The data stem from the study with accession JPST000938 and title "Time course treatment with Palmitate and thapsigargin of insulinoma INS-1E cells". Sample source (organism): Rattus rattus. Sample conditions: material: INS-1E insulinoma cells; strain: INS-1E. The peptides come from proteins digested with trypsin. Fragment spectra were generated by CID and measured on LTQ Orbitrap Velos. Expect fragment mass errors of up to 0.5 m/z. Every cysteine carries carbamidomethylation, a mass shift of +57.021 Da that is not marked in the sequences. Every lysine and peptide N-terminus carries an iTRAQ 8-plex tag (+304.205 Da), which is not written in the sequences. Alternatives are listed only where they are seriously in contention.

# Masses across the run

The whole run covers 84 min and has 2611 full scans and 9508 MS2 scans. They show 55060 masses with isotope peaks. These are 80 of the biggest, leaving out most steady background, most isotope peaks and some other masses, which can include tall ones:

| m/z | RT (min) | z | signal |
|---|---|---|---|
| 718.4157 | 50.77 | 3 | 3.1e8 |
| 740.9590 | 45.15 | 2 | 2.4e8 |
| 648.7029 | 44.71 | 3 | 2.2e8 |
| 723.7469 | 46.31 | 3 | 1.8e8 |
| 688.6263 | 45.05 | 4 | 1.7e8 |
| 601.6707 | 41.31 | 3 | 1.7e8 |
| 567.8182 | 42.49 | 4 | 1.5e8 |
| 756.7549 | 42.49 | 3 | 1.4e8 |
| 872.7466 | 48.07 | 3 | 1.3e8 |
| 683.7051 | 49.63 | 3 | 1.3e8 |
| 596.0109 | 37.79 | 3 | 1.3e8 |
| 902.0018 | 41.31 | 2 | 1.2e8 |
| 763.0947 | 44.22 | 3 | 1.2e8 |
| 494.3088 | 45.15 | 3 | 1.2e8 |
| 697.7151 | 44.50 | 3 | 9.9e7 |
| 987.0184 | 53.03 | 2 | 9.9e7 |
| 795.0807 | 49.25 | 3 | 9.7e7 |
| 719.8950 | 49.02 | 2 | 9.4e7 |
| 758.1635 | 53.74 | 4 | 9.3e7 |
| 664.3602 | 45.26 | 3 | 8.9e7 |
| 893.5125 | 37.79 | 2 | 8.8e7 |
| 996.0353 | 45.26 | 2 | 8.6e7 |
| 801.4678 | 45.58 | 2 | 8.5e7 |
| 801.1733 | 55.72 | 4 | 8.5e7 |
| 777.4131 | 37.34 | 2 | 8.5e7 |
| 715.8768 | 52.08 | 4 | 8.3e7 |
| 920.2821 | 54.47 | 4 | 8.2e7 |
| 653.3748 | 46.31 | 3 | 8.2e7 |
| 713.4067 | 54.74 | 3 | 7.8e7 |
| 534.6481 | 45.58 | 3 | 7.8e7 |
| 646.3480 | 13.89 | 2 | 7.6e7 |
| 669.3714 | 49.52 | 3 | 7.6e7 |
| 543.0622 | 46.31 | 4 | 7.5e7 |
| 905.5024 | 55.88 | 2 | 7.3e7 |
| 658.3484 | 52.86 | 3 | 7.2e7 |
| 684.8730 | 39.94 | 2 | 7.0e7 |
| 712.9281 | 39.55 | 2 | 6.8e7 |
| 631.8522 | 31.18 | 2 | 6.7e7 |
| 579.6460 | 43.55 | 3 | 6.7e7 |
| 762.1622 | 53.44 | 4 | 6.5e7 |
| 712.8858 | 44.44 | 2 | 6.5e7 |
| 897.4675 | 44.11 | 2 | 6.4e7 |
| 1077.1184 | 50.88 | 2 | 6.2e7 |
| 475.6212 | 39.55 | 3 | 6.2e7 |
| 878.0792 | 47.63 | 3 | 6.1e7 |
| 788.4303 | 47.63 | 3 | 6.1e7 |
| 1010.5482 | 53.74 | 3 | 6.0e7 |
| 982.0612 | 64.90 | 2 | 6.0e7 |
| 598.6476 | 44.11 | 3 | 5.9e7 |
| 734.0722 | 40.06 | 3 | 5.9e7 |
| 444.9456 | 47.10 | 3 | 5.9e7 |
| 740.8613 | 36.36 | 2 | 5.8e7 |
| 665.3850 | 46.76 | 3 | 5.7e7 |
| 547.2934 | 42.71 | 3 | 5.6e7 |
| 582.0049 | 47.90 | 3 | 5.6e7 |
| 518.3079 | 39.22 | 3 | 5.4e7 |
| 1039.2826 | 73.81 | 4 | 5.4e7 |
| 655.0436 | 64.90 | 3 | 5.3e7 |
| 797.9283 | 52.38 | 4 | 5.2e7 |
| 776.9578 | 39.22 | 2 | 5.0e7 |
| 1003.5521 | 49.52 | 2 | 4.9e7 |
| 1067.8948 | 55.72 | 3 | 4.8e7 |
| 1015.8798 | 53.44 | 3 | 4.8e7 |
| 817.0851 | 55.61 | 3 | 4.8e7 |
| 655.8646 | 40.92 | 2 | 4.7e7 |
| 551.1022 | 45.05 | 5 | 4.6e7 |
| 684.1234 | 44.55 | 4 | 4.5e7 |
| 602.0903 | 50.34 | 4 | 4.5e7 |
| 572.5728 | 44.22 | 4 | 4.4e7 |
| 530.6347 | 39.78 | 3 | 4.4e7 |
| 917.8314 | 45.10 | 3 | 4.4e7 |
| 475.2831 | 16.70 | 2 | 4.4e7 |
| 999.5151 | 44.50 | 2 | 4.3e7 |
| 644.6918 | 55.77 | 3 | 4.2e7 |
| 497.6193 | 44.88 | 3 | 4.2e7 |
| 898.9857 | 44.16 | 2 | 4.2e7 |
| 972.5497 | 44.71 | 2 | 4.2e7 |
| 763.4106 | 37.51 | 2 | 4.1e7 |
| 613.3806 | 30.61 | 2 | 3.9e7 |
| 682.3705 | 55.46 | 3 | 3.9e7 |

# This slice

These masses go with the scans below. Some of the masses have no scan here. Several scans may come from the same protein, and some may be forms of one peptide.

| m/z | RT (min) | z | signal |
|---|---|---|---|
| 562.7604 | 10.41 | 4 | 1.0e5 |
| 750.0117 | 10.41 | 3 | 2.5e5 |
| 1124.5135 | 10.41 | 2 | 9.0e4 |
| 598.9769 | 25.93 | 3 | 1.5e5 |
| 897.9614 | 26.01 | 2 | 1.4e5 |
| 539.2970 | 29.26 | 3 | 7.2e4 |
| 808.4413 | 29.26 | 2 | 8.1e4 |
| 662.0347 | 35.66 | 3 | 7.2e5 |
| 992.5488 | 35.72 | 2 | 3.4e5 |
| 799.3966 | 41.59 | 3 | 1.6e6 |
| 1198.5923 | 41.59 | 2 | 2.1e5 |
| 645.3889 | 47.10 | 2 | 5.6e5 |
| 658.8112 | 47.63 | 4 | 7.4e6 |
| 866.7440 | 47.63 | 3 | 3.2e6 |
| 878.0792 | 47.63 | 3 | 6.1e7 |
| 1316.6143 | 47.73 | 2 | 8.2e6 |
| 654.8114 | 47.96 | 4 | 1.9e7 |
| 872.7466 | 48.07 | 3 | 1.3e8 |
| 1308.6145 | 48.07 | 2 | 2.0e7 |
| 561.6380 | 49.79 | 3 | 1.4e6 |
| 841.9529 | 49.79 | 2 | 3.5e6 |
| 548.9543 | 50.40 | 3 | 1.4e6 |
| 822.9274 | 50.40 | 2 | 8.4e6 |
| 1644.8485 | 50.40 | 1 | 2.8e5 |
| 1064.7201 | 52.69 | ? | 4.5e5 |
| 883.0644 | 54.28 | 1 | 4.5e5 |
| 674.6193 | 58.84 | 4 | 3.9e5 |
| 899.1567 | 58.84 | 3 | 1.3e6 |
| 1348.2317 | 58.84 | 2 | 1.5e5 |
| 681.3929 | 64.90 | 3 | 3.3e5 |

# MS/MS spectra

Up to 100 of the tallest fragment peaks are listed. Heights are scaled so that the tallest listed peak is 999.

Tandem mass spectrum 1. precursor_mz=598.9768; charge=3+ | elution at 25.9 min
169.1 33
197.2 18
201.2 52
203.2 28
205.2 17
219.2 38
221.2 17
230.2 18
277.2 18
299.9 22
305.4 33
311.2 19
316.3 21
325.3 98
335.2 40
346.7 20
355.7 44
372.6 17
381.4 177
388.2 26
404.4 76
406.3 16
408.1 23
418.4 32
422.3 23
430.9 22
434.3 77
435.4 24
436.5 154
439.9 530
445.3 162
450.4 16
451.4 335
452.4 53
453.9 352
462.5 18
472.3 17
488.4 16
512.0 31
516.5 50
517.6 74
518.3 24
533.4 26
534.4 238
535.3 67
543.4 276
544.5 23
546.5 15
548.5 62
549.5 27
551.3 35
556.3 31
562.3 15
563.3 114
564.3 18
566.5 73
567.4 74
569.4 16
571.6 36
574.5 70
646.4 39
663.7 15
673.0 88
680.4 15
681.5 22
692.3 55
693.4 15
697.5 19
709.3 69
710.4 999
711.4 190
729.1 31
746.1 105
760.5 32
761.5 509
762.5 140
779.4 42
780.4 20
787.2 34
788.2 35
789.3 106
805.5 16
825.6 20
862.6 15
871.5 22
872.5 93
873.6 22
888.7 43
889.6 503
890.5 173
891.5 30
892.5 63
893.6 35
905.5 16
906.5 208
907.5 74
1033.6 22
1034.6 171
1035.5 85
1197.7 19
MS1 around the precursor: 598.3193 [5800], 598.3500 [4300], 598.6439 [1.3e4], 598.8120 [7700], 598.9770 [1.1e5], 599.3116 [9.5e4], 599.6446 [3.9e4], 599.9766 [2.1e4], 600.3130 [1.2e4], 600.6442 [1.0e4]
Possible sequences:
  EEM(+15.99)PVQYM(+15.99)K	99%
Protein: Beta-hexosaminidase subunit alpha (Hexa, Q641X3, Rattus norvegicus)
Matched peaks: 381.4 = y3²⁺ | 404.4 = b4²⁺ | 445.3 = y4²⁺ | 451.4 = y1 | 452.4 = y1 iso1 | 453.9 = b5²⁺ | 543.4 = y6²⁺ | 563.3 = b2 | 564.3 = b2 iso1 | 673.0 = b8²⁺ | 681.5 = y8²⁺ | 710.4 = b3 | 711.4 = b3 iso1 | 761.5 = y3 | 762.5 = y3 iso1 | 872.5 = y4-NH3 | 873.6 = y4-NH3 iso1 | 889.6 = y4 | 890.5 = y4 iso1 | 906.5 = b5 | 907.5 = b5 iso1 | 1034.6 = b6 | 1035.5 = b6 iso1 | 1197.7 = b7

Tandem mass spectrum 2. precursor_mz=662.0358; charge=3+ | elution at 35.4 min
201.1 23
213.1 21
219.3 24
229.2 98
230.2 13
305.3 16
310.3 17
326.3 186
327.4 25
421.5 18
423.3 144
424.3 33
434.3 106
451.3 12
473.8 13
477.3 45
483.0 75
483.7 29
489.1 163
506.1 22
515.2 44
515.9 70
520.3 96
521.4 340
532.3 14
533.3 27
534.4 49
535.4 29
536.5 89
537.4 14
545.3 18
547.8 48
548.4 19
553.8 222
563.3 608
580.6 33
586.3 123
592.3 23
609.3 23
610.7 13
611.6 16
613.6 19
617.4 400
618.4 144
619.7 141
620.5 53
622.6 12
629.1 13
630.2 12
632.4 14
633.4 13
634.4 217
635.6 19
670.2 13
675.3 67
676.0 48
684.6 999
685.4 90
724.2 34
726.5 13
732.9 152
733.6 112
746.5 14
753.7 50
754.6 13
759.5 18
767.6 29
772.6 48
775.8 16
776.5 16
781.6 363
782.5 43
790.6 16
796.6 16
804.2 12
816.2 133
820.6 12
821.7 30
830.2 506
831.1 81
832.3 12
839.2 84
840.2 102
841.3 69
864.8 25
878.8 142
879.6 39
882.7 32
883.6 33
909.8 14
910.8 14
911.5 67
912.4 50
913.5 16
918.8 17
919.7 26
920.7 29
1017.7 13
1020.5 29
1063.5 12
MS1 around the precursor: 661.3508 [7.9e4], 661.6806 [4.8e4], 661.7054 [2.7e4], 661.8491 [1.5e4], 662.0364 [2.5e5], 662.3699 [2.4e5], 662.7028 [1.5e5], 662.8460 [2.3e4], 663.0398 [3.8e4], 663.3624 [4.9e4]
Possible sequences:
  ESNKGNEPPPPPL	99%
Protein: E3 ubiquitin-protein ligase KCMF1 (Kcmf1, B2RZ97, Rattus norvegicus)
Matched peaks: 229.2 = y2 | 326.3 = y3 | 423.3 = y4 | 424.3 = y4 iso1 | 434.3 = b1 | 520.3 = y5 | 521.4 = b2 | 534.4 = b4²⁺ | 563.3 = b5²⁺ | 617.4 = y6 | 618.4 = y6 iso1 | 619.7 = b6²⁺ | 684.6 = b7²⁺ | 732.9 = b8²⁺ or y11²⁺ | 781.6 = b9²⁺ | 830.2 = b10²⁺ | 878.8 = b11²⁺

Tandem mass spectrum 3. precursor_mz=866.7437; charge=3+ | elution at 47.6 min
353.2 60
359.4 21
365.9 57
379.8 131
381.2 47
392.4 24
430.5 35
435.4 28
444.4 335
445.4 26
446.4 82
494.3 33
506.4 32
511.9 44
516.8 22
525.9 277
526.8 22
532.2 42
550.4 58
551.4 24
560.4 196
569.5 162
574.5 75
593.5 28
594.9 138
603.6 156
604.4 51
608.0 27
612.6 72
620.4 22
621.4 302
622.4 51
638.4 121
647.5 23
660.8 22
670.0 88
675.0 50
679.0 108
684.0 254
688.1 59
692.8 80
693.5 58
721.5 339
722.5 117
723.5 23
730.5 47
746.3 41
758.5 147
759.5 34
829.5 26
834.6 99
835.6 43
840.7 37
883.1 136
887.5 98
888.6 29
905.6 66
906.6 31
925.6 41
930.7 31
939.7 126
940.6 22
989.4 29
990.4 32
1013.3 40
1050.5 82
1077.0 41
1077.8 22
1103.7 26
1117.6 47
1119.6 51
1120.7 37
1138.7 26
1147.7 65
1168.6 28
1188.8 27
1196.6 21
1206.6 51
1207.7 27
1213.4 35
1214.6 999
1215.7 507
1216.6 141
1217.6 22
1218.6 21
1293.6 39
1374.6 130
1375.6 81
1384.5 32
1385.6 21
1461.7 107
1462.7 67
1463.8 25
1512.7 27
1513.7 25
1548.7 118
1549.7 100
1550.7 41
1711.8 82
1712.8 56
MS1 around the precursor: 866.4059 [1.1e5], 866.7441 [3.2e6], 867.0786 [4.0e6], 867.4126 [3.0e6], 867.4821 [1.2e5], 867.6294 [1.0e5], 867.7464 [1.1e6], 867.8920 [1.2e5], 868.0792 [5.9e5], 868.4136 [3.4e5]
Possible sequences:
  SGTAHEYSSCPD(-18.01)DAIFQSLAR	45%
  SGTAHEYSSCPDD(-18.01)AIFQSLAR	45%
The site of the modification is ambiguous.
Protein: Carboxypeptidase E (Cpe, P15087, Rattus norvegicus)
Matched peaks for the first candidate: 359.4 = y3 | 379.8 = b5²⁺ | 392.4 = b1 | 444.4 = b6²⁺ | 446.4 = y4 | 525.9 = b7²⁺ | 560.4 = b8-H2O²⁺ | 569.5 = b8²⁺ | 574.5 = y5 | 608.0 = y11²⁺ | 621.4 = b4 | 622.4 = b4 iso1 | 679.0 = y12-H2O²⁺ | 684.0 = b10-H2O²⁺ or y18³⁺ | 688.1 = y12²⁺ | 692.8 = b10²⁺ | 721.5 = y6 | 722.5 = y6 iso1 | 758.5 = b5 | 759.5 = b5 iso1 | 834.6 = y7 | 835.6 = y7 iso1 | 883.1 = b14²⁺ | 887.5 = b6 or y8-H2O | 905.6 = y8 | 906.6 = y8 iso1 | 939.7 = b15²⁺ | 989.4 = y17²⁺ | 1050.5 = b7 | 1077.0 = b17²⁺ | 1117.6 = y10 | 1119.6 = b8-H2O | 1206.6 = b9-H2O | 1207.7 = b9-H2O iso1 | 1214.6 = y11 | 1215.7 = y11 iso1 | 1374.6 = y12 | 1375.6 = y12 iso1 | 1461.7 = y13 | 1462.7 = y13 iso1 | 1548.7 = y14 | 1549.7 = y14 iso1 | 1711.8 = y15 | 1712.8 = y15 iso1

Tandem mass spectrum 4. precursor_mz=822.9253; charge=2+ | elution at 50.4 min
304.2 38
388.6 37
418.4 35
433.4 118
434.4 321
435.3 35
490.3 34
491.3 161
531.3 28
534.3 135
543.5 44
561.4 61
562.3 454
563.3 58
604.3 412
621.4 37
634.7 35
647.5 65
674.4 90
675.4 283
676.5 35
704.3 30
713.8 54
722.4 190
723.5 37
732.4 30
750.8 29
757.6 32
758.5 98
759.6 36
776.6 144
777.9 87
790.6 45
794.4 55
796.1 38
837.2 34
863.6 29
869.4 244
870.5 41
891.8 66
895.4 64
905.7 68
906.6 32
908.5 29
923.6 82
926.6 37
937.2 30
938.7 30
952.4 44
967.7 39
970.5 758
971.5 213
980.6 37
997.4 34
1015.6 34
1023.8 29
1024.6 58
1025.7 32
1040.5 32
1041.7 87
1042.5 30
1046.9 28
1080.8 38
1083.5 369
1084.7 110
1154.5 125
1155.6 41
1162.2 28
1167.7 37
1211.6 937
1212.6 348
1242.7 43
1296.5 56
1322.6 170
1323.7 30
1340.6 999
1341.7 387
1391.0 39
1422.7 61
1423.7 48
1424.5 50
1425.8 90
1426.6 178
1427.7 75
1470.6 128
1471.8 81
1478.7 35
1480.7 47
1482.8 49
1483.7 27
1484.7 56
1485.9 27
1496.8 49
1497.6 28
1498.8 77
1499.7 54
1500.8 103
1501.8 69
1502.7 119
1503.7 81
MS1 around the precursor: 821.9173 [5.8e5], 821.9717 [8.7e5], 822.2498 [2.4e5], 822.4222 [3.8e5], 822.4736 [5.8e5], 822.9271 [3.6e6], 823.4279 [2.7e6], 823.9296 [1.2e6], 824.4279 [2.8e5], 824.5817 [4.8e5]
Possible sequences:
  EGAITFTW(+31.99)VER	90%
Protein: Signal transducer and activator of transcription 1 (Stat1, A0A0G2JX93, Rattus norvegicus)
Matched peaks: 304.2 = y2 | 434.4 = b1 | 491.3 = b2 | 534.3 = a3 | 562.3 = b3 | 563.3 = b3 iso1 | 604.3 = y4-NH3 | 621.4 = y4 | 647.5 = a4 | 675.4 = b4 | 676.5 = b4 iso1 | 704.3 = y5-H2O | 722.4 = y5 | 723.5 = y5 iso1 | 758.5 = b5-H2O | 759.6 = b5-H2O iso1 | 869.4 = y6 | 870.5 = y6 iso1 | 923.6 = b6 | 952.4 = y7-H2O | 970.5 = y7 | 971.5 = y7 iso1 | 1024.6 = b7 | 1025.7 = b7 iso1 | 1083.5 = y8 | 1084.7 = y8 iso1 | 1154.5 = y9 | 1155.6 = y9 iso1 | 1211.6 = y10 | 1212.6 = y10 iso1 | 1242.7 = b8 | 1470.6 = b10 | 1471.8 = b10 iso1

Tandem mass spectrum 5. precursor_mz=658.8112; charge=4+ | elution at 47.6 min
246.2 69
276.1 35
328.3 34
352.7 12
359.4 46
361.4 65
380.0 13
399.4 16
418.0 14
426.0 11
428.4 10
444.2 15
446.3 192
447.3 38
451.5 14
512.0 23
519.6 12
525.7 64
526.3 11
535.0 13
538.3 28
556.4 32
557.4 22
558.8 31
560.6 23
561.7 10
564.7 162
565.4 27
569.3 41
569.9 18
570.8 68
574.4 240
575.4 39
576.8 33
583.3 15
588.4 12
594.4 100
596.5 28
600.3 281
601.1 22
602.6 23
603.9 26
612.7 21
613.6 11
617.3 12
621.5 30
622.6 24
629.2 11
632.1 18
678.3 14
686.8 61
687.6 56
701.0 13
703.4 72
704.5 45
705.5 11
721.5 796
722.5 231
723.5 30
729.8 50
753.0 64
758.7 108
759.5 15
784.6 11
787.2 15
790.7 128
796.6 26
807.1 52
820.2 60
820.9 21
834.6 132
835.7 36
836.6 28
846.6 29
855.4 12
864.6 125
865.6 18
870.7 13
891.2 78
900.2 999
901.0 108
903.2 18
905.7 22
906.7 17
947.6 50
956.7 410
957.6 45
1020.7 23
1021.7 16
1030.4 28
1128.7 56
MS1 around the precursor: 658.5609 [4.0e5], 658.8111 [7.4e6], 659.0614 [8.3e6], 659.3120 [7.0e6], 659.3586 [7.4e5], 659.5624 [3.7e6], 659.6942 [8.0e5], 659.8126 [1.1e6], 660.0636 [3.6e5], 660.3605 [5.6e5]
Possible sequences: no reliable match

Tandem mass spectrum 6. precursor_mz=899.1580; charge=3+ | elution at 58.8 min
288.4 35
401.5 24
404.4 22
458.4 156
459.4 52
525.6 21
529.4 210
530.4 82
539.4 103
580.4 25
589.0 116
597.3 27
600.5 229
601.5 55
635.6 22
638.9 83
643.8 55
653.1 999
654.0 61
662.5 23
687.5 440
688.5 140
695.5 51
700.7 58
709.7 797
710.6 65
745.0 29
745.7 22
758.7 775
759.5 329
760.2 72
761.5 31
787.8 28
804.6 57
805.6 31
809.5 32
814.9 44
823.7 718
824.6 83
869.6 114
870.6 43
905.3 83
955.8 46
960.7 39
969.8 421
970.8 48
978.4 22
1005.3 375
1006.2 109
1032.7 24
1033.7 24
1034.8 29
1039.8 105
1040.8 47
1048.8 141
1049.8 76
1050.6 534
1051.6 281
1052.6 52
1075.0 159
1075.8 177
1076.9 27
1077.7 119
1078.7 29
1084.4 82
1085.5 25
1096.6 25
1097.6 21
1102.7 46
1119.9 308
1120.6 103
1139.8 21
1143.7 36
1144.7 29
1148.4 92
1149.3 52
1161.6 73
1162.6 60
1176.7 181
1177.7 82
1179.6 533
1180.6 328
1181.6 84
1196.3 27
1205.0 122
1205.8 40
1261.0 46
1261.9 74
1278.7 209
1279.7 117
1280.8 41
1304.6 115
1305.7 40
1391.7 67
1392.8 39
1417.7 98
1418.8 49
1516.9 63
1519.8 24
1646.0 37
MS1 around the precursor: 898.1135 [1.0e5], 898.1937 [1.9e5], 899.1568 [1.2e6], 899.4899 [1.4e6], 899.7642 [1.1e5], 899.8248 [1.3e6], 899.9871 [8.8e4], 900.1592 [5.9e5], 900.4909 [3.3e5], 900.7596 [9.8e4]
Possible sequences:
  TRLEGSEVQLVEYEASAAGLIR	99%
Protein: Dipeptidyl peptidase 3 (Dpp3, O55096, Rattus norvegicus)
Matched peaks: 288.4 = y2 | 401.5 = y3 | 458.4 = y4 | 459.4 = y4 iso1 | 529.4 = y5 | 530.4 = y5 iso1 | 539.4 = b7²⁺ | 589.0 = b8²⁺ | 600.5 = y6 | 601.5 = y6 iso1 | 653.1 = b9²⁺ | 687.5 = y7 | 688.5 = y7 iso1 | 709.7 = b10²⁺ | 804.6 = b4 | 805.6 = b4 iso1 | 823.7 = b12²⁺ | 869.6 = y9-H2O | 905.3 = b13²⁺ | 969.8 = b14²⁺ | 1005.3 = b15²⁺ | 1039.8 = b16-H2O²⁺ | 1048.8 = b16²⁺ | 1050.6 = y10 | 1051.6 = y10 iso1 | 1077.7 = b7 | 1078.7 = b7 iso1 | 1084.4 = b17²⁺ | 1119.9 = b18²⁺ | 1148.4 = b19²⁺ | 1161.6 = y11-H2O | 1176.7 = b8 | 1177.7 = b8 iso1 | 1179.6 = y11 | 1180.6 = y11 iso1 | 1205.0 = b20²⁺ | 1278.7 = y12 | 1279.7 = y12 iso1 | 1304.6 = b9 | 1305.7 = b9 iso1 | 1417.7 = b10 | 1418.8 = b10 iso1 | 1516.9 = b11 | 1519.8 = y14 | 1646.0 = b12

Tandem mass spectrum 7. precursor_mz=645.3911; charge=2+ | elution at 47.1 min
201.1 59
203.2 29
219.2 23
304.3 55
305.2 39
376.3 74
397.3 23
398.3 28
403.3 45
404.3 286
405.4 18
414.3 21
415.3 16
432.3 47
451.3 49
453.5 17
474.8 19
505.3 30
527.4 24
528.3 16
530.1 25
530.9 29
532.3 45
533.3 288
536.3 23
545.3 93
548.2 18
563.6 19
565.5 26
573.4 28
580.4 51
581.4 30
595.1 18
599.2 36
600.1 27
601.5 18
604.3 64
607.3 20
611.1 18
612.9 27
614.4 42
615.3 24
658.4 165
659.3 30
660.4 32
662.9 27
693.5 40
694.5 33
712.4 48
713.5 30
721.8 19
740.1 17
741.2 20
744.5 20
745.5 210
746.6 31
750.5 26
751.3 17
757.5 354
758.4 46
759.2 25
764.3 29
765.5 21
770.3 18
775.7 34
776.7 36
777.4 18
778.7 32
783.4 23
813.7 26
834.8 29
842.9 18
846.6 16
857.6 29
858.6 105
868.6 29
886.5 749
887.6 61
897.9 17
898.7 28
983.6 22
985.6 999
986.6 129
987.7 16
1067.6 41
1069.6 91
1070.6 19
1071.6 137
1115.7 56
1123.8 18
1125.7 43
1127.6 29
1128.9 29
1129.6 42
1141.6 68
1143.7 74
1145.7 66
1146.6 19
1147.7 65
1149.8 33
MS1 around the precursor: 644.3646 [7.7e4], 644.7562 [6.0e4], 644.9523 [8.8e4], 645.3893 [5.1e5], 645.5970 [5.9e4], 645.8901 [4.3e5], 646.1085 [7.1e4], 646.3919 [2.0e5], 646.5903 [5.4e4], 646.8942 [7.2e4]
Possible sequences:
  VEVIIQER	99%
Protein: Coiled-coil domain-containing protein 174 (Ccdc174, Q5PQS7, Rattus norvegicus)
Matched peaks: 304.3 = y2 | 376.3 = a1 | 404.3 = b1 | 405.4 = b1 iso1 | 414.3 = y3-H2O | 432.3 = y3 | 505.3 = a2 | 527.4 = y4-H2O | 533.3 = b2 | 545.3 = y4 | 614.4 = b3-H2O | 658.4 = y5 | 659.3 = y5 iso1 | 745.5 = b4 | 746.6 = b4 iso1 | 757.5 = y6 | 758.4 = y6 iso1 | 858.6 = b5 | 868.6 = y7-H2O | 886.5 = y7 | 887.6 = y7 iso1 | 1115.7 = b7

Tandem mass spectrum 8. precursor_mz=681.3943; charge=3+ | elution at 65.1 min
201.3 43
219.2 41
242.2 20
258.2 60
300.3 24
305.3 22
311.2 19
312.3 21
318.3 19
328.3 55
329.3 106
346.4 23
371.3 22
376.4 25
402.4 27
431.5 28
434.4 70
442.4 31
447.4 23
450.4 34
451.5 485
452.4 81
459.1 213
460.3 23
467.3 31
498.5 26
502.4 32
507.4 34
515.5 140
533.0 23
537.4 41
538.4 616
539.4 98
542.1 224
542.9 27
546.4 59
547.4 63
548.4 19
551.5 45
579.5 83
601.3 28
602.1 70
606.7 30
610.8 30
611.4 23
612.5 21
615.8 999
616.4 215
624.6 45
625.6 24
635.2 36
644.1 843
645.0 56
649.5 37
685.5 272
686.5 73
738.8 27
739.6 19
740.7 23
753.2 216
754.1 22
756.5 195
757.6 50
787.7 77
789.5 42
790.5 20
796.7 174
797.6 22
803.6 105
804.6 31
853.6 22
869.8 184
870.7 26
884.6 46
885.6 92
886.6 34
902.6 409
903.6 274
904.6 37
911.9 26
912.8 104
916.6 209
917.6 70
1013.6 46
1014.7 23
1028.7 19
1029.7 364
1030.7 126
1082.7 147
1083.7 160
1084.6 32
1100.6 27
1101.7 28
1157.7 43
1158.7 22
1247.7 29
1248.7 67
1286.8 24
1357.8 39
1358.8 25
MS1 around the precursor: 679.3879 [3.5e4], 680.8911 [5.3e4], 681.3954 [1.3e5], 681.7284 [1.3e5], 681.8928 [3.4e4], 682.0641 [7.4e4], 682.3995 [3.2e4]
Possible sequences:
  ELQQLLQEAFSK	99%
Protein: Meiosis regulator and mRNA stability factor 1 (Marf1, Q8VIG2, Rattus norvegicus)
Matched peaks: 451.5 = y1 | 452.4 = y1 iso1 | 459.1 = b5²⁺ | 507.4 = y6²⁺ | 515.5 = b6²⁺ | 538.4 = y2 | 539.4 = y2 iso1 | 547.4 = b2 | 548.4 = b2 iso1 | 579.5 = b7²⁺ | 644.1 = b8²⁺ | 685.5 = y3 | 686.5 = y3 iso1 | 753.2 = b10²⁺ | 756.5 = y4 | 757.6 = y4 iso1 | 796.7 = b11²⁺ or y11-NH3²⁺ | 803.6 = b4 | 804.6 = b4 iso1 | 885.6 = y5 | 886.6 = y5 iso1 | 916.6 = b5 | 917.6 = b5 iso1 | 1013.6 = y6 | 1014.7 = y6 iso1 | 1029.7 = b6 | 1030.7 = b6 iso1 | 1157.7 = b7 | 1158.7 = b7 iso1 | 1286.8 = b8 | 1357.8 = b9 | 1358.8 = b9 iso1

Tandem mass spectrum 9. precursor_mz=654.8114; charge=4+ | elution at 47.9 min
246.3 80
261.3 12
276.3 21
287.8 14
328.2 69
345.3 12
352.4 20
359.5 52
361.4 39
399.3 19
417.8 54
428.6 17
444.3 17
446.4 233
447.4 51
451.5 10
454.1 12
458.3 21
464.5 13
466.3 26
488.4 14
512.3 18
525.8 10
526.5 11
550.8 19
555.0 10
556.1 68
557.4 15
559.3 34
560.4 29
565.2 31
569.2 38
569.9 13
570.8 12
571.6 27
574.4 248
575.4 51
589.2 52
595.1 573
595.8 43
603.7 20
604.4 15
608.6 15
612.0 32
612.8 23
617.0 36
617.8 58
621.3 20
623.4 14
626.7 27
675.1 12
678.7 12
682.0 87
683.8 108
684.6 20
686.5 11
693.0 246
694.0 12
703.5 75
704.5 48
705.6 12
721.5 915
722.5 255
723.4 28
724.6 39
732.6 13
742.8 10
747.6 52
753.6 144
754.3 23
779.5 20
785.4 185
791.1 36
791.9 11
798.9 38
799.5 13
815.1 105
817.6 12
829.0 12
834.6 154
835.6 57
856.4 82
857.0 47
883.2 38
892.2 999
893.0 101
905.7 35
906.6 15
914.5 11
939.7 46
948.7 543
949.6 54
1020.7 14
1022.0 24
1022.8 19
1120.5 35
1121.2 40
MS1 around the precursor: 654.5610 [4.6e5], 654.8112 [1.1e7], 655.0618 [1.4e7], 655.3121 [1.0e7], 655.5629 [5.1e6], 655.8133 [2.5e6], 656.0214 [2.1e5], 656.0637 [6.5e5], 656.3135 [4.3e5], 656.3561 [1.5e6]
Possible sequences:
  SGTAHEYSSCPDDAIFQSLAR	99%
Protein: Carboxypeptidase E (Cpe, P15087, Rattus norvegicus)
Matched peaks: 246.3 = y2 | 359.5 = y3 | 417.8 = y7²⁺ | 446.4 = y4 | 447.4 = y4 iso1 | 574.4 = y5 | 575.4 = y5 iso1 | 617.0 = y11²⁺ | 621.3 = b4 | 683.8 = b10-H2O²⁺ or y18-H2O³⁺ | 693.0 = b10²⁺ | 703.5 = y6-H2O | 721.5 = y6 | 722.5 = y6 iso1 | 798.9 = b12²⁺ | 834.6 = y7 | 835.6 = y7 iso1 | 856.4 = b13²⁺ or y15-H2O²⁺ | 892.2 = b14²⁺ | 905.7 = y8 | 906.6 = y8 iso1 | 948.7 = b15²⁺

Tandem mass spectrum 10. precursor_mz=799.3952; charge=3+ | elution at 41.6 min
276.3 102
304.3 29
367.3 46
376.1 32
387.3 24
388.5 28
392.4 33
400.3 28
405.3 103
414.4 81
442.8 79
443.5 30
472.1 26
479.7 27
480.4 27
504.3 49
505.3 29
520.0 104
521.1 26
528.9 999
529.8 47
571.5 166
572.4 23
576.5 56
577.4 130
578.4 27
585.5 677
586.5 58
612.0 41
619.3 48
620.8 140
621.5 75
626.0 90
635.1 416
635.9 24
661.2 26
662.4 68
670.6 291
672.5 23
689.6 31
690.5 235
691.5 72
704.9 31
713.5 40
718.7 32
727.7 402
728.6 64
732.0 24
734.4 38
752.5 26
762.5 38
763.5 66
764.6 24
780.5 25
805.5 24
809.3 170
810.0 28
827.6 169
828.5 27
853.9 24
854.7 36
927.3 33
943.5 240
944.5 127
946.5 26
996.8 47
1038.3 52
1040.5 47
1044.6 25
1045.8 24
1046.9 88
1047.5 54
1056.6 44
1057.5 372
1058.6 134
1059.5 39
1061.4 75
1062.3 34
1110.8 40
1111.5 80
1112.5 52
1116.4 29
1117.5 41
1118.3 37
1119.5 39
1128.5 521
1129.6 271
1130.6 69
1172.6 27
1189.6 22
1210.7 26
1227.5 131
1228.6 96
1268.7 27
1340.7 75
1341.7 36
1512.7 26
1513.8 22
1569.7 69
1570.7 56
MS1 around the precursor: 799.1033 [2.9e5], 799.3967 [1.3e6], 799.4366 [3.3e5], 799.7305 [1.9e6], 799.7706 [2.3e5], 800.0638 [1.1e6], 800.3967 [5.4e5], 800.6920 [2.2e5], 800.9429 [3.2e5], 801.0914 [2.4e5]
Possible sequences:
  SANLHGGDLVANYPYDETR	99%
Protein: Carboxypeptidase E (Cpe, P15087, Rattus norvegicus)
Matched peaks: 276.3 = y2 | 392.4 = b1 | 405.3 = y3 | 414.4 = b5²⁺ | 520.0 = b8-H2O²⁺ | 528.9 = b8²⁺ | 577.4 = b3 | 578.4 = b3 iso1 | 585.5 = b9²⁺ | 626.0 = b10-H2O²⁺ | 635.1 = b10²⁺ | 670.6 = b11²⁺ | 690.5 = b4 | 691.5 = b4 iso1 | 727.7 = b12²⁺ | 780.5 = y6 | 809.3 = b13²⁺ | 827.6 = b5 | 828.5 = b5 iso1 | 943.5 = y7 | 944.5 = y7 iso1 | 1040.5 = y8-NH3 | 1056.6 = b8 | 1057.5 = y8 | 1058.6 = y8 iso1 | 1128.5 = y9 | 1129.6 = y9 iso1 | 1227.5 = y10 | 1228.6 = y10 iso1 | 1340.7 = y11 | 1341.7 = y11 iso1 | 1512.7 = y13 | 1513.8 = y13 iso1

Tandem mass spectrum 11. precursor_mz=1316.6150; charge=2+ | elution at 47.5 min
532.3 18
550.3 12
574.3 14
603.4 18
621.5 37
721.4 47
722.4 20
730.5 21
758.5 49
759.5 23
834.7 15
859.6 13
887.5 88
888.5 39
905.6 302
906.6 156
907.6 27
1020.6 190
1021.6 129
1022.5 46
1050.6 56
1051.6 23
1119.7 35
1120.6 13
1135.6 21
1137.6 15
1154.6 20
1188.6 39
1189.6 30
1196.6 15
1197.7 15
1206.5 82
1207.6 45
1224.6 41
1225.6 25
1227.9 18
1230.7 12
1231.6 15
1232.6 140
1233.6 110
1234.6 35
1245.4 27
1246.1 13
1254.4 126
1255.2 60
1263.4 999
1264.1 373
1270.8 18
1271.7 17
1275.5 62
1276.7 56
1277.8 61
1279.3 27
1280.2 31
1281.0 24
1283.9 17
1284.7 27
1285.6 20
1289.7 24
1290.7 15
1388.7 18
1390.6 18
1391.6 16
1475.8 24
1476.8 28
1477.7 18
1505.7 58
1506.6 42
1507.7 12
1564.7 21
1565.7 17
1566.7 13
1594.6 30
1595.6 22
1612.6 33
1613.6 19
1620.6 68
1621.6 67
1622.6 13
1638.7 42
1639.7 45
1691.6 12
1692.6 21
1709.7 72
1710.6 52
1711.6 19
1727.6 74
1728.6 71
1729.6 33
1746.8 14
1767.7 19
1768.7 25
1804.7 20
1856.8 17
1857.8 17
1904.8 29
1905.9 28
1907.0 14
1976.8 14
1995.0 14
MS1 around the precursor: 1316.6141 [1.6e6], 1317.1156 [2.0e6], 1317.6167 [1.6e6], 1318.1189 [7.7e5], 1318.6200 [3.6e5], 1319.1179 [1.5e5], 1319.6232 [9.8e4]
Relative to scan 9, this peptide measures about 16.00 Da heavier. Recurring here: that scan's b4, y5, y6 and y8.
Possible sequences:
  SGTAHEYSSCP(+15.99)DDAIFQSLAR	75%
  none of these	25%
Protein: Carboxypeptidase E (Cpe, P15087, Rattus norvegicus), if the peptide is right
Matched peaks: 574.3 = y5 | 621.5 = b4 | 721.4 = y6 | 722.4 = y6 iso1 | 730.5 = a5 | 758.5 = b5 | 759.5 = b5 iso1 | 887.5 = b6 | 905.6 = y8 | 906.6 = y8 iso1 | 1020.6 = y9 | 1021.6 = y9 iso1 | 1050.6 = b7 | 1051.6 = b7 iso1 | 1119.7 = b8-H2O | 1120.6 = b8-H2O iso1 | 1135.6 = y10 | 1206.5 = b9-H2O | 1224.6 = b9 | 1225.6 = b9 iso1 | 1612.6 = b12 | 1613.6 = b12 iso1

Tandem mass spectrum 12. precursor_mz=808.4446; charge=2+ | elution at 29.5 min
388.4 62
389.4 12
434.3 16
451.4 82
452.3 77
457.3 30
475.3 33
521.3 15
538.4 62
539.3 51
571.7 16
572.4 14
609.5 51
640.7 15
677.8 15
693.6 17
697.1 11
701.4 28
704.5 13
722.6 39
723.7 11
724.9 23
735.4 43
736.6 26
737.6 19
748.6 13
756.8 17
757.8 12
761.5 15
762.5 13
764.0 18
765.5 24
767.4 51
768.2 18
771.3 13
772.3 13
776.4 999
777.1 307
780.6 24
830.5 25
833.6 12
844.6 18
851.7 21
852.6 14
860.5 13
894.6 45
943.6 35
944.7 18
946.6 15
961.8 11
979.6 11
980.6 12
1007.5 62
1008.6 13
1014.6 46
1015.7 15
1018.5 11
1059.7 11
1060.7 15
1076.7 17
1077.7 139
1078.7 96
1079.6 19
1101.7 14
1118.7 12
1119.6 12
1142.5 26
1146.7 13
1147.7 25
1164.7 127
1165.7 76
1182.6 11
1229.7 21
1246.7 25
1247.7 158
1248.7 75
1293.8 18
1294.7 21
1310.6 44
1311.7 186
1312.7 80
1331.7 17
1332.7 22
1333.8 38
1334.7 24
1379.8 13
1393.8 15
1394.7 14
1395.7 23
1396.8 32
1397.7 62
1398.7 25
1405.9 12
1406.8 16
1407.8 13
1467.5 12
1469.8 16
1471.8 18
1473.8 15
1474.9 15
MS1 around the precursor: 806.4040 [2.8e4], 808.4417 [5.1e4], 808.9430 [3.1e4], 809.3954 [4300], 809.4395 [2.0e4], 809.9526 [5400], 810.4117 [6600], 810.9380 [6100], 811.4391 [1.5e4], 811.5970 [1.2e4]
Possible sequences:
  M(+15.99)SPEELASK	99%
Protein: PHD finger protein 3 (Phf3, D3ZKI5, Rattus norvegicus)
Matched peaks: 451.4 = y1 | 452.3 = b1 | 538.4 = y2 | 609.5 = y3 | 722.6 = y4 | 723.7 = y4 iso1 | 765.5 = b4 | 851.7 = y5 | 852.6 = y5 iso1 | 894.6 = b5 | 1007.5 = b6 | 1008.6 = b6 iso1 | 1077.7 = y7 | 1078.7 = b7 | 1079.6 = b7 iso1 | 1164.7 = y8

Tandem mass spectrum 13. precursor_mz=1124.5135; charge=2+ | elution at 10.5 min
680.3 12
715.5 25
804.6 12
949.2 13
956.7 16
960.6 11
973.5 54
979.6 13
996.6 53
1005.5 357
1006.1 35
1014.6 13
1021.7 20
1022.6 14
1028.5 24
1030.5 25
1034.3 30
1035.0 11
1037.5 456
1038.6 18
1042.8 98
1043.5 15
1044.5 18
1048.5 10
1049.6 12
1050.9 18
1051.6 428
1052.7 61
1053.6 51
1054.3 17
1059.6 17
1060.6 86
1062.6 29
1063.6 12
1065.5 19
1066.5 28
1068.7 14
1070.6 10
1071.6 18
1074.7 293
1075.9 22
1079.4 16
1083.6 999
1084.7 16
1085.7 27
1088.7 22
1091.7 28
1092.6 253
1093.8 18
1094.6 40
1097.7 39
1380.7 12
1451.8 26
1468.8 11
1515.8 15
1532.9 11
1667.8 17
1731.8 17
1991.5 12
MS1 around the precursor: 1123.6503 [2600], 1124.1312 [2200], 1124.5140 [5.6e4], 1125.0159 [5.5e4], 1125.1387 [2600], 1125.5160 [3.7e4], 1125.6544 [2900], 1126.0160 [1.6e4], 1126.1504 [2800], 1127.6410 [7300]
Possible sequences:
  M(+15.99)SEAERQSM(+15.99)ESERADR	90%
Protein: E3 ubiquitin-protein ligase KCMF1 (Kcmf1, B2RZ97, Rattus norvegicus)
Matched peaks: 715.5 = y6-H2O | 996.6 = a6 | 1037.5 = b15²⁺

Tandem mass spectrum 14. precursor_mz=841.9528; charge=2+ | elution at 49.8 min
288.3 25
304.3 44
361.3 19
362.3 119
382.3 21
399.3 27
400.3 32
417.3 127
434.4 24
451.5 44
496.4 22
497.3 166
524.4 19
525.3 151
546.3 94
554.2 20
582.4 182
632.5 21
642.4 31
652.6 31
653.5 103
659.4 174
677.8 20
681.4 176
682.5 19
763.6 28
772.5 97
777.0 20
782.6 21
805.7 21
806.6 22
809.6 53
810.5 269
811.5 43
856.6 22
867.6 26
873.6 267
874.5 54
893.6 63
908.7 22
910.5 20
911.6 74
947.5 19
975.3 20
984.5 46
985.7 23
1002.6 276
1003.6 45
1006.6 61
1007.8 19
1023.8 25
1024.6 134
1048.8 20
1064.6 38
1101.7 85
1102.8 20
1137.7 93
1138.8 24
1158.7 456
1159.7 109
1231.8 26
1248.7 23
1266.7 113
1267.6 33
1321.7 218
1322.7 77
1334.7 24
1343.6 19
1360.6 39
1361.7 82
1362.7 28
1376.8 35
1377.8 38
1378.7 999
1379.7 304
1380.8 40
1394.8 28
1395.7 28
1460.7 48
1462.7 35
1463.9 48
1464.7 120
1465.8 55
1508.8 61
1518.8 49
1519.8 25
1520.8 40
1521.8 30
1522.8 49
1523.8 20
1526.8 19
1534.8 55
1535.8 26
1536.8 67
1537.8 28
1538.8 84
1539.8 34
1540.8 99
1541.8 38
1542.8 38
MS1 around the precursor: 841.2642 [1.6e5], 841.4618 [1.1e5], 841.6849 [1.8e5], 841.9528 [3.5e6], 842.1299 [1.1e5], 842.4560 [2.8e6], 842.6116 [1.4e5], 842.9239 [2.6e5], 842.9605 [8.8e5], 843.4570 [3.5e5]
Possible sequences:
  GYGVETLLEQNR	99%
Protein: Constitutive coactivator of peroxisome proliferator-activated receptor gamma (Fam120b, A0A0G2K8J8, Rattus norvegicus)
Matched peaks: 362.3 = b1 | 399.3 = y3-H2O | 400.3 = y3-NH3 | 417.3 = y3 | 497.3 = a2 | 525.3 = b2 | 546.3 = y4 | 582.4 = b3 | 642.4 = y5-NH3 | 653.5 = a4 | 659.4 = y5 | 681.4 = b4 | 682.5 = b4 iso1 | 772.5 = y6 | 810.5 = b5 | 811.5 = b5 iso1 | 856.6 = y7-NH3 | 873.6 = y7 | 874.5 = y7 iso1 | 893.6 = b6-H2O | 911.6 = b6 | 984.5 = y8-H2O | 985.7 = y8-H2O iso1 | 1002.6 = y8 | 1003.6 = y8 iso1 | 1006.6 = b7-H2O | 1007.8 = b7-H2O iso1 | 1024.6 = b7 | 1101.7 = y9 | 1102.8 = y9 iso1 | 1137.7 = b8 | 1138.8 = b8 iso1 | 1158.7 = y10 | 1159.7 = y10 iso1 | 1248.7 = b9-H2O | 1266.7 = b9 | 1267.6 = b9 iso1 | 1321.7 = y11 | 1322.7 = y11 iso1 | 1376.8 = b10-H2O | 1377.8 = b10-NH3 | 1394.8 = b10 | 1395.7 = b10 iso1 | 1508.8 = b11

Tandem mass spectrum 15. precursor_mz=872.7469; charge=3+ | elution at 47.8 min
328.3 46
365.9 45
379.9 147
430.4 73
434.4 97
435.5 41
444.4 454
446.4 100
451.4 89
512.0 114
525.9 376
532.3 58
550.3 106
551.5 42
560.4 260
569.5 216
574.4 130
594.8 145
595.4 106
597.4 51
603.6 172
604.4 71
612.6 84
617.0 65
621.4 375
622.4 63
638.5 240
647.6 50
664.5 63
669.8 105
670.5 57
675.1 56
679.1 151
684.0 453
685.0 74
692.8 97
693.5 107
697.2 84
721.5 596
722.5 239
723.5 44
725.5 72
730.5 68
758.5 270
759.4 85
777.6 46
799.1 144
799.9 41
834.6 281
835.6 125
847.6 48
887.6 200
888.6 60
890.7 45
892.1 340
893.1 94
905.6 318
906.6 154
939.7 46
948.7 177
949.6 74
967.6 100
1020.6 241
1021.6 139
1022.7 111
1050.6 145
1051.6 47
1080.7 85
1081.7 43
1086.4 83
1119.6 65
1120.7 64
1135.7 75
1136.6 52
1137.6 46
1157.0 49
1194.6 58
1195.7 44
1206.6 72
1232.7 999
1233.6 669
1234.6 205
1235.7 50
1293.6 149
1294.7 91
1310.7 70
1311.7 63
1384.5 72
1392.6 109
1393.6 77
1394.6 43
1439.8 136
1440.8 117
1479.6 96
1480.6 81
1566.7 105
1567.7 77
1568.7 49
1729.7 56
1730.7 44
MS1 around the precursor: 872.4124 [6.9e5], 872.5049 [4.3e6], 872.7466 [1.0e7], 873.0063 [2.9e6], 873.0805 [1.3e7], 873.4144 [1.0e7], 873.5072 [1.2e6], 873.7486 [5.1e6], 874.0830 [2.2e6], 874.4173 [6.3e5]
Same neutral mass as scan 9, at another charge and at about the same time. The peaks in common include scan 9's b14²⁺, b15²⁺, y4, y5, y6, y7, y8 and y11²⁺.
Possible sequences:
  SGTAHEYSSCPDDAIFQSLAR	99%
Protein: Carboxypeptidase E (Cpe, P15087, Rattus norvegicus)
Matched peaks: 379.9 = b5²⁺ | 444.4 = b6²⁺ | 446.4 = y4 | 525.9 = b7²⁺ | 532.3 = b3-H2O | 550.3 = b3 | 551.5 = b3 iso1 | 569.5 = b8²⁺ | 574.4 = y5 | 617.0 = y11²⁺ | 621.4 = b4 | 622.4 = b4 iso1 | 684.0 = b10-H2O²⁺ or y18-H2O³⁺ | 692.8 = b10²⁺ | 697.2 = y12²⁺ | 721.5 = y6 | 722.5 = y6 iso1 | 730.5 = a5 | 758.5 = b5 | 759.4 = b5 iso1 | 799.1 = b12²⁺ | 834.6 = y7 | 835.6 = y7 iso1 | 887.6 = b6 | 892.1 = b14²⁺ | 905.6 = y8 | 906.6 = y8 iso1 | 948.7 = b15²⁺ | 1020.6 = y9 | 1021.6 = y9 iso1 | 1050.6 = b7 | 1051.6 = b7 iso1 | 1086.4 = b17²⁺ | 1119.6 = b8-H2O | 1135.7 = y10 | 1136.6 = y10 iso1 | 1206.6 = b9-H2O | 1232.7 = y11 | 1233.6 = y11 iso1 | 1392.6 = y12 | 1393.6 = y12 iso1 | 1479.6 = y13 | 1480.6 = y13 iso1 | 1566.7 = y14 | 1567.7 = y14 iso1

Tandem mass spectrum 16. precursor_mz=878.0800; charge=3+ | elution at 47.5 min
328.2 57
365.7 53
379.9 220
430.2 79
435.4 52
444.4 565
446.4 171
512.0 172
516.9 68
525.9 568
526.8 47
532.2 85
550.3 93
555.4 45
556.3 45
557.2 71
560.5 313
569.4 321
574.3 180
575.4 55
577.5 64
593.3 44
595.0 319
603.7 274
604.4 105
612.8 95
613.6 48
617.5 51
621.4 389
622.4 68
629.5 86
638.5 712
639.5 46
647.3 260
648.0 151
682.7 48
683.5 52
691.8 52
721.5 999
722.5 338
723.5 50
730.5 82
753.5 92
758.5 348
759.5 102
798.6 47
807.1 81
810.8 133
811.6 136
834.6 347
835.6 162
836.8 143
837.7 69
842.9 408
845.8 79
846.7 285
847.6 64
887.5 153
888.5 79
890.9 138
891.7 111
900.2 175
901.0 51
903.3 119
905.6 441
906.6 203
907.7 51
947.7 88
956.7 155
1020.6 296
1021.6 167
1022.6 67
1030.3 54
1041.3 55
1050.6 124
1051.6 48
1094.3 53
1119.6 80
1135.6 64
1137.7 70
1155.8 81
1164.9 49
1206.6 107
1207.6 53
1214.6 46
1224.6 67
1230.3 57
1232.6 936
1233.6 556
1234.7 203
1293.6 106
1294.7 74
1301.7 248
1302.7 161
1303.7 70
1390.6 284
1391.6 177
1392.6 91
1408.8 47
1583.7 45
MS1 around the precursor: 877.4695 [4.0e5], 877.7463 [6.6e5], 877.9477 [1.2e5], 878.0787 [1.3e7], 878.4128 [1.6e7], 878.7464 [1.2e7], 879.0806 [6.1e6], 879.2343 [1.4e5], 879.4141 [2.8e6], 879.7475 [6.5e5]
Compared with scan 15, the neutral mass is about 16.00 Da heavier. The peaks in common include that scan's b8²⁺, y4, y5, y6, y7, y8, y9 and y10. Moved by the same mass, divided by the ion's charge: that scan's b12²⁺ to 807.1, b14²⁺ to 900.2, b15²⁺ to 956.7, y12 to 1408.8.
Possible sequences:
  SGTAHEYSSCP(+15.99)DDAIFQSLAR	90%
Protein: Carboxypeptidase E (Cpe, P15087, Rattus norvegicus)
Matched peaks: 379.9 = b5²⁺ | 444.4 = b6²⁺ | 446.4 = y4 | 525.9 = b7²⁺ | 550.3 = b3 | 569.4 = b8²⁺ | 574.3 = y5 | 575.4 = y5 iso1 | 612.8 = b9²⁺ | 621.4 = b4 | 622.4 = b4 iso1 | 721.5 = y6 | 722.5 = y6 iso1 | 730.5 = a5 | 758.5 = b5 | 759.5 = b5 iso1 | 807.1 = b12²⁺ | 834.6 = y7 | 835.6 = y7 iso1 | 887.5 = b6 | 890.9 = b14-H2O²⁺ | 900.2 = b14²⁺ | 905.6 = y8 | 906.6 = y8 iso1 | 947.7 = b15-H2O²⁺ | 956.7 = b15²⁺ | 1020.6 = y9 | 1021.6 = y9 iso1 | 1050.6 = b7 | 1051.6 = b7 iso1 | 1119.6 = b8-H2O | 1135.6 = y10 | 1206.6 = b9-H2O | 1207.6 = b9-H2O iso1 | 1224.6 = b9 | 1408.8 = y12

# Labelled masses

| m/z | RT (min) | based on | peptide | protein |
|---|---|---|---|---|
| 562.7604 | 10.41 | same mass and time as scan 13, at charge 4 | M(+15.99)SEAERQSM(+15.99)ESERADR | Kcmf1 |
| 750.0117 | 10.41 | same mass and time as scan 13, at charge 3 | M(+15.99)SEAERQSM(+15.99)ESERADR | Kcmf1 |
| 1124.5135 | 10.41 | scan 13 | M(+15.99)SEAERQSM(+15.99)ESERADR | Kcmf1 |
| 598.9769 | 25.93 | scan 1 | EEM(+15.99)PVQYM(+15.99)K | Hexa |
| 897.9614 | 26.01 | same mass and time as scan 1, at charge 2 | EEM(+15.99)PVQYM(+15.99)K | Hexa |
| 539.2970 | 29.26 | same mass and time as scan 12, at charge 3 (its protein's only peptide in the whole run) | M(+15.99)SPEELASK | Phf3 (rests on one peptide) |
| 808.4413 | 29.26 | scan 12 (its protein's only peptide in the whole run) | M(+15.99)SPEELASK | Phf3 (rests on one peptide) |
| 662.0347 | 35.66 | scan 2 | ESNKGNEPPPPPL | Kcmf1 |
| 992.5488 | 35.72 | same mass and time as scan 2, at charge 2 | ESNKGNEPPPPPL | Kcmf1 |
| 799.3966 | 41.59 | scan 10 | SANLHGGDLVANYPYDETR | Cpe |
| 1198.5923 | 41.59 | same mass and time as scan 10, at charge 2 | SANLHGGDLVANYPYDETR | Cpe |
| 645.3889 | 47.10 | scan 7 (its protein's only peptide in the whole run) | VEVIIQER | Ccdc174 (rests on one peptide) |
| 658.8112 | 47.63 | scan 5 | unknown | - |
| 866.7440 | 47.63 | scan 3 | SGTAHEYSSCPD(-18.01)DAIFQSLAR (site uncertain) | Cpe |
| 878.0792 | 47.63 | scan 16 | SGTAHEYSSCP(+15.99)DDAIFQSLAR | Cpe |
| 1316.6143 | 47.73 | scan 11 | SGTAHEYSSCP(+15.99)DDAIFQSLAR (uncertain) | Cpe, if the peptide is right |
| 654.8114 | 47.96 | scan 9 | SGTAHEYSSCPDDAIFQSLAR | Cpe |
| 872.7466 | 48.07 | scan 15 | SGTAHEYSSCPDDAIFQSLAR | Cpe |
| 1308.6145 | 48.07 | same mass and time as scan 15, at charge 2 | SGTAHEYSSCPDDAIFQSLAR | Cpe |
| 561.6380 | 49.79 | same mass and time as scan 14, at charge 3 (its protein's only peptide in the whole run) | GYGVETLLEQNR | Fam120b (rests on one peptide) |
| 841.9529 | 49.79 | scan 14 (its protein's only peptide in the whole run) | GYGVETLLEQNR | Fam120b (rests on one peptide) |
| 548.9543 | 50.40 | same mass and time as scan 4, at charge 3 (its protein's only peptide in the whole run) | EGAITFTW(+31.99)VER | Stat1 (rests on one peptide) |
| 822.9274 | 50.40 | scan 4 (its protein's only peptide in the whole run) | EGAITFTW(+31.99)VER | Stat1 (rests on one peptide) |
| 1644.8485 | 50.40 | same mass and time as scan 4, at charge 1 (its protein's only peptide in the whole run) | EGAITFTW(+31.99)VER | Stat1 (rests on one peptide) |
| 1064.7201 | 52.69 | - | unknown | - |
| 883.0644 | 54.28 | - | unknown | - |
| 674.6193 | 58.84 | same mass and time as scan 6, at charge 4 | TRLEGSEVQLVEYEASAAGLIR | Dpp3 |
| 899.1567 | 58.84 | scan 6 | TRLEGSEVQLVEYEASAAGLIR | Dpp3 |
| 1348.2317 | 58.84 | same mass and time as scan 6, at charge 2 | TRLEGSEVQLVEYEASAAGLIR | Dpp3 |
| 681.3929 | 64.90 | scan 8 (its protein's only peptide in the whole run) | ELQQLLQEAFSK | Marf1 (rests on one peptide) |

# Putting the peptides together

- Scans 2 and 13: 2 peptides of E3 ubiquitin-protein ligase KCMF1 (Kcmf1, B2RZ97, Rattus norvegicus). These scans cover residues 301-316 and 369-381 of its 381 residues.
- Scans 3, 9, 10, 15 and 16: 2 peptides of Carboxypeptidase E (Cpe, P15087, Rattus norvegicus). These scans cover residues 244-283 of its 476 residues. Scan 11 may belong here too.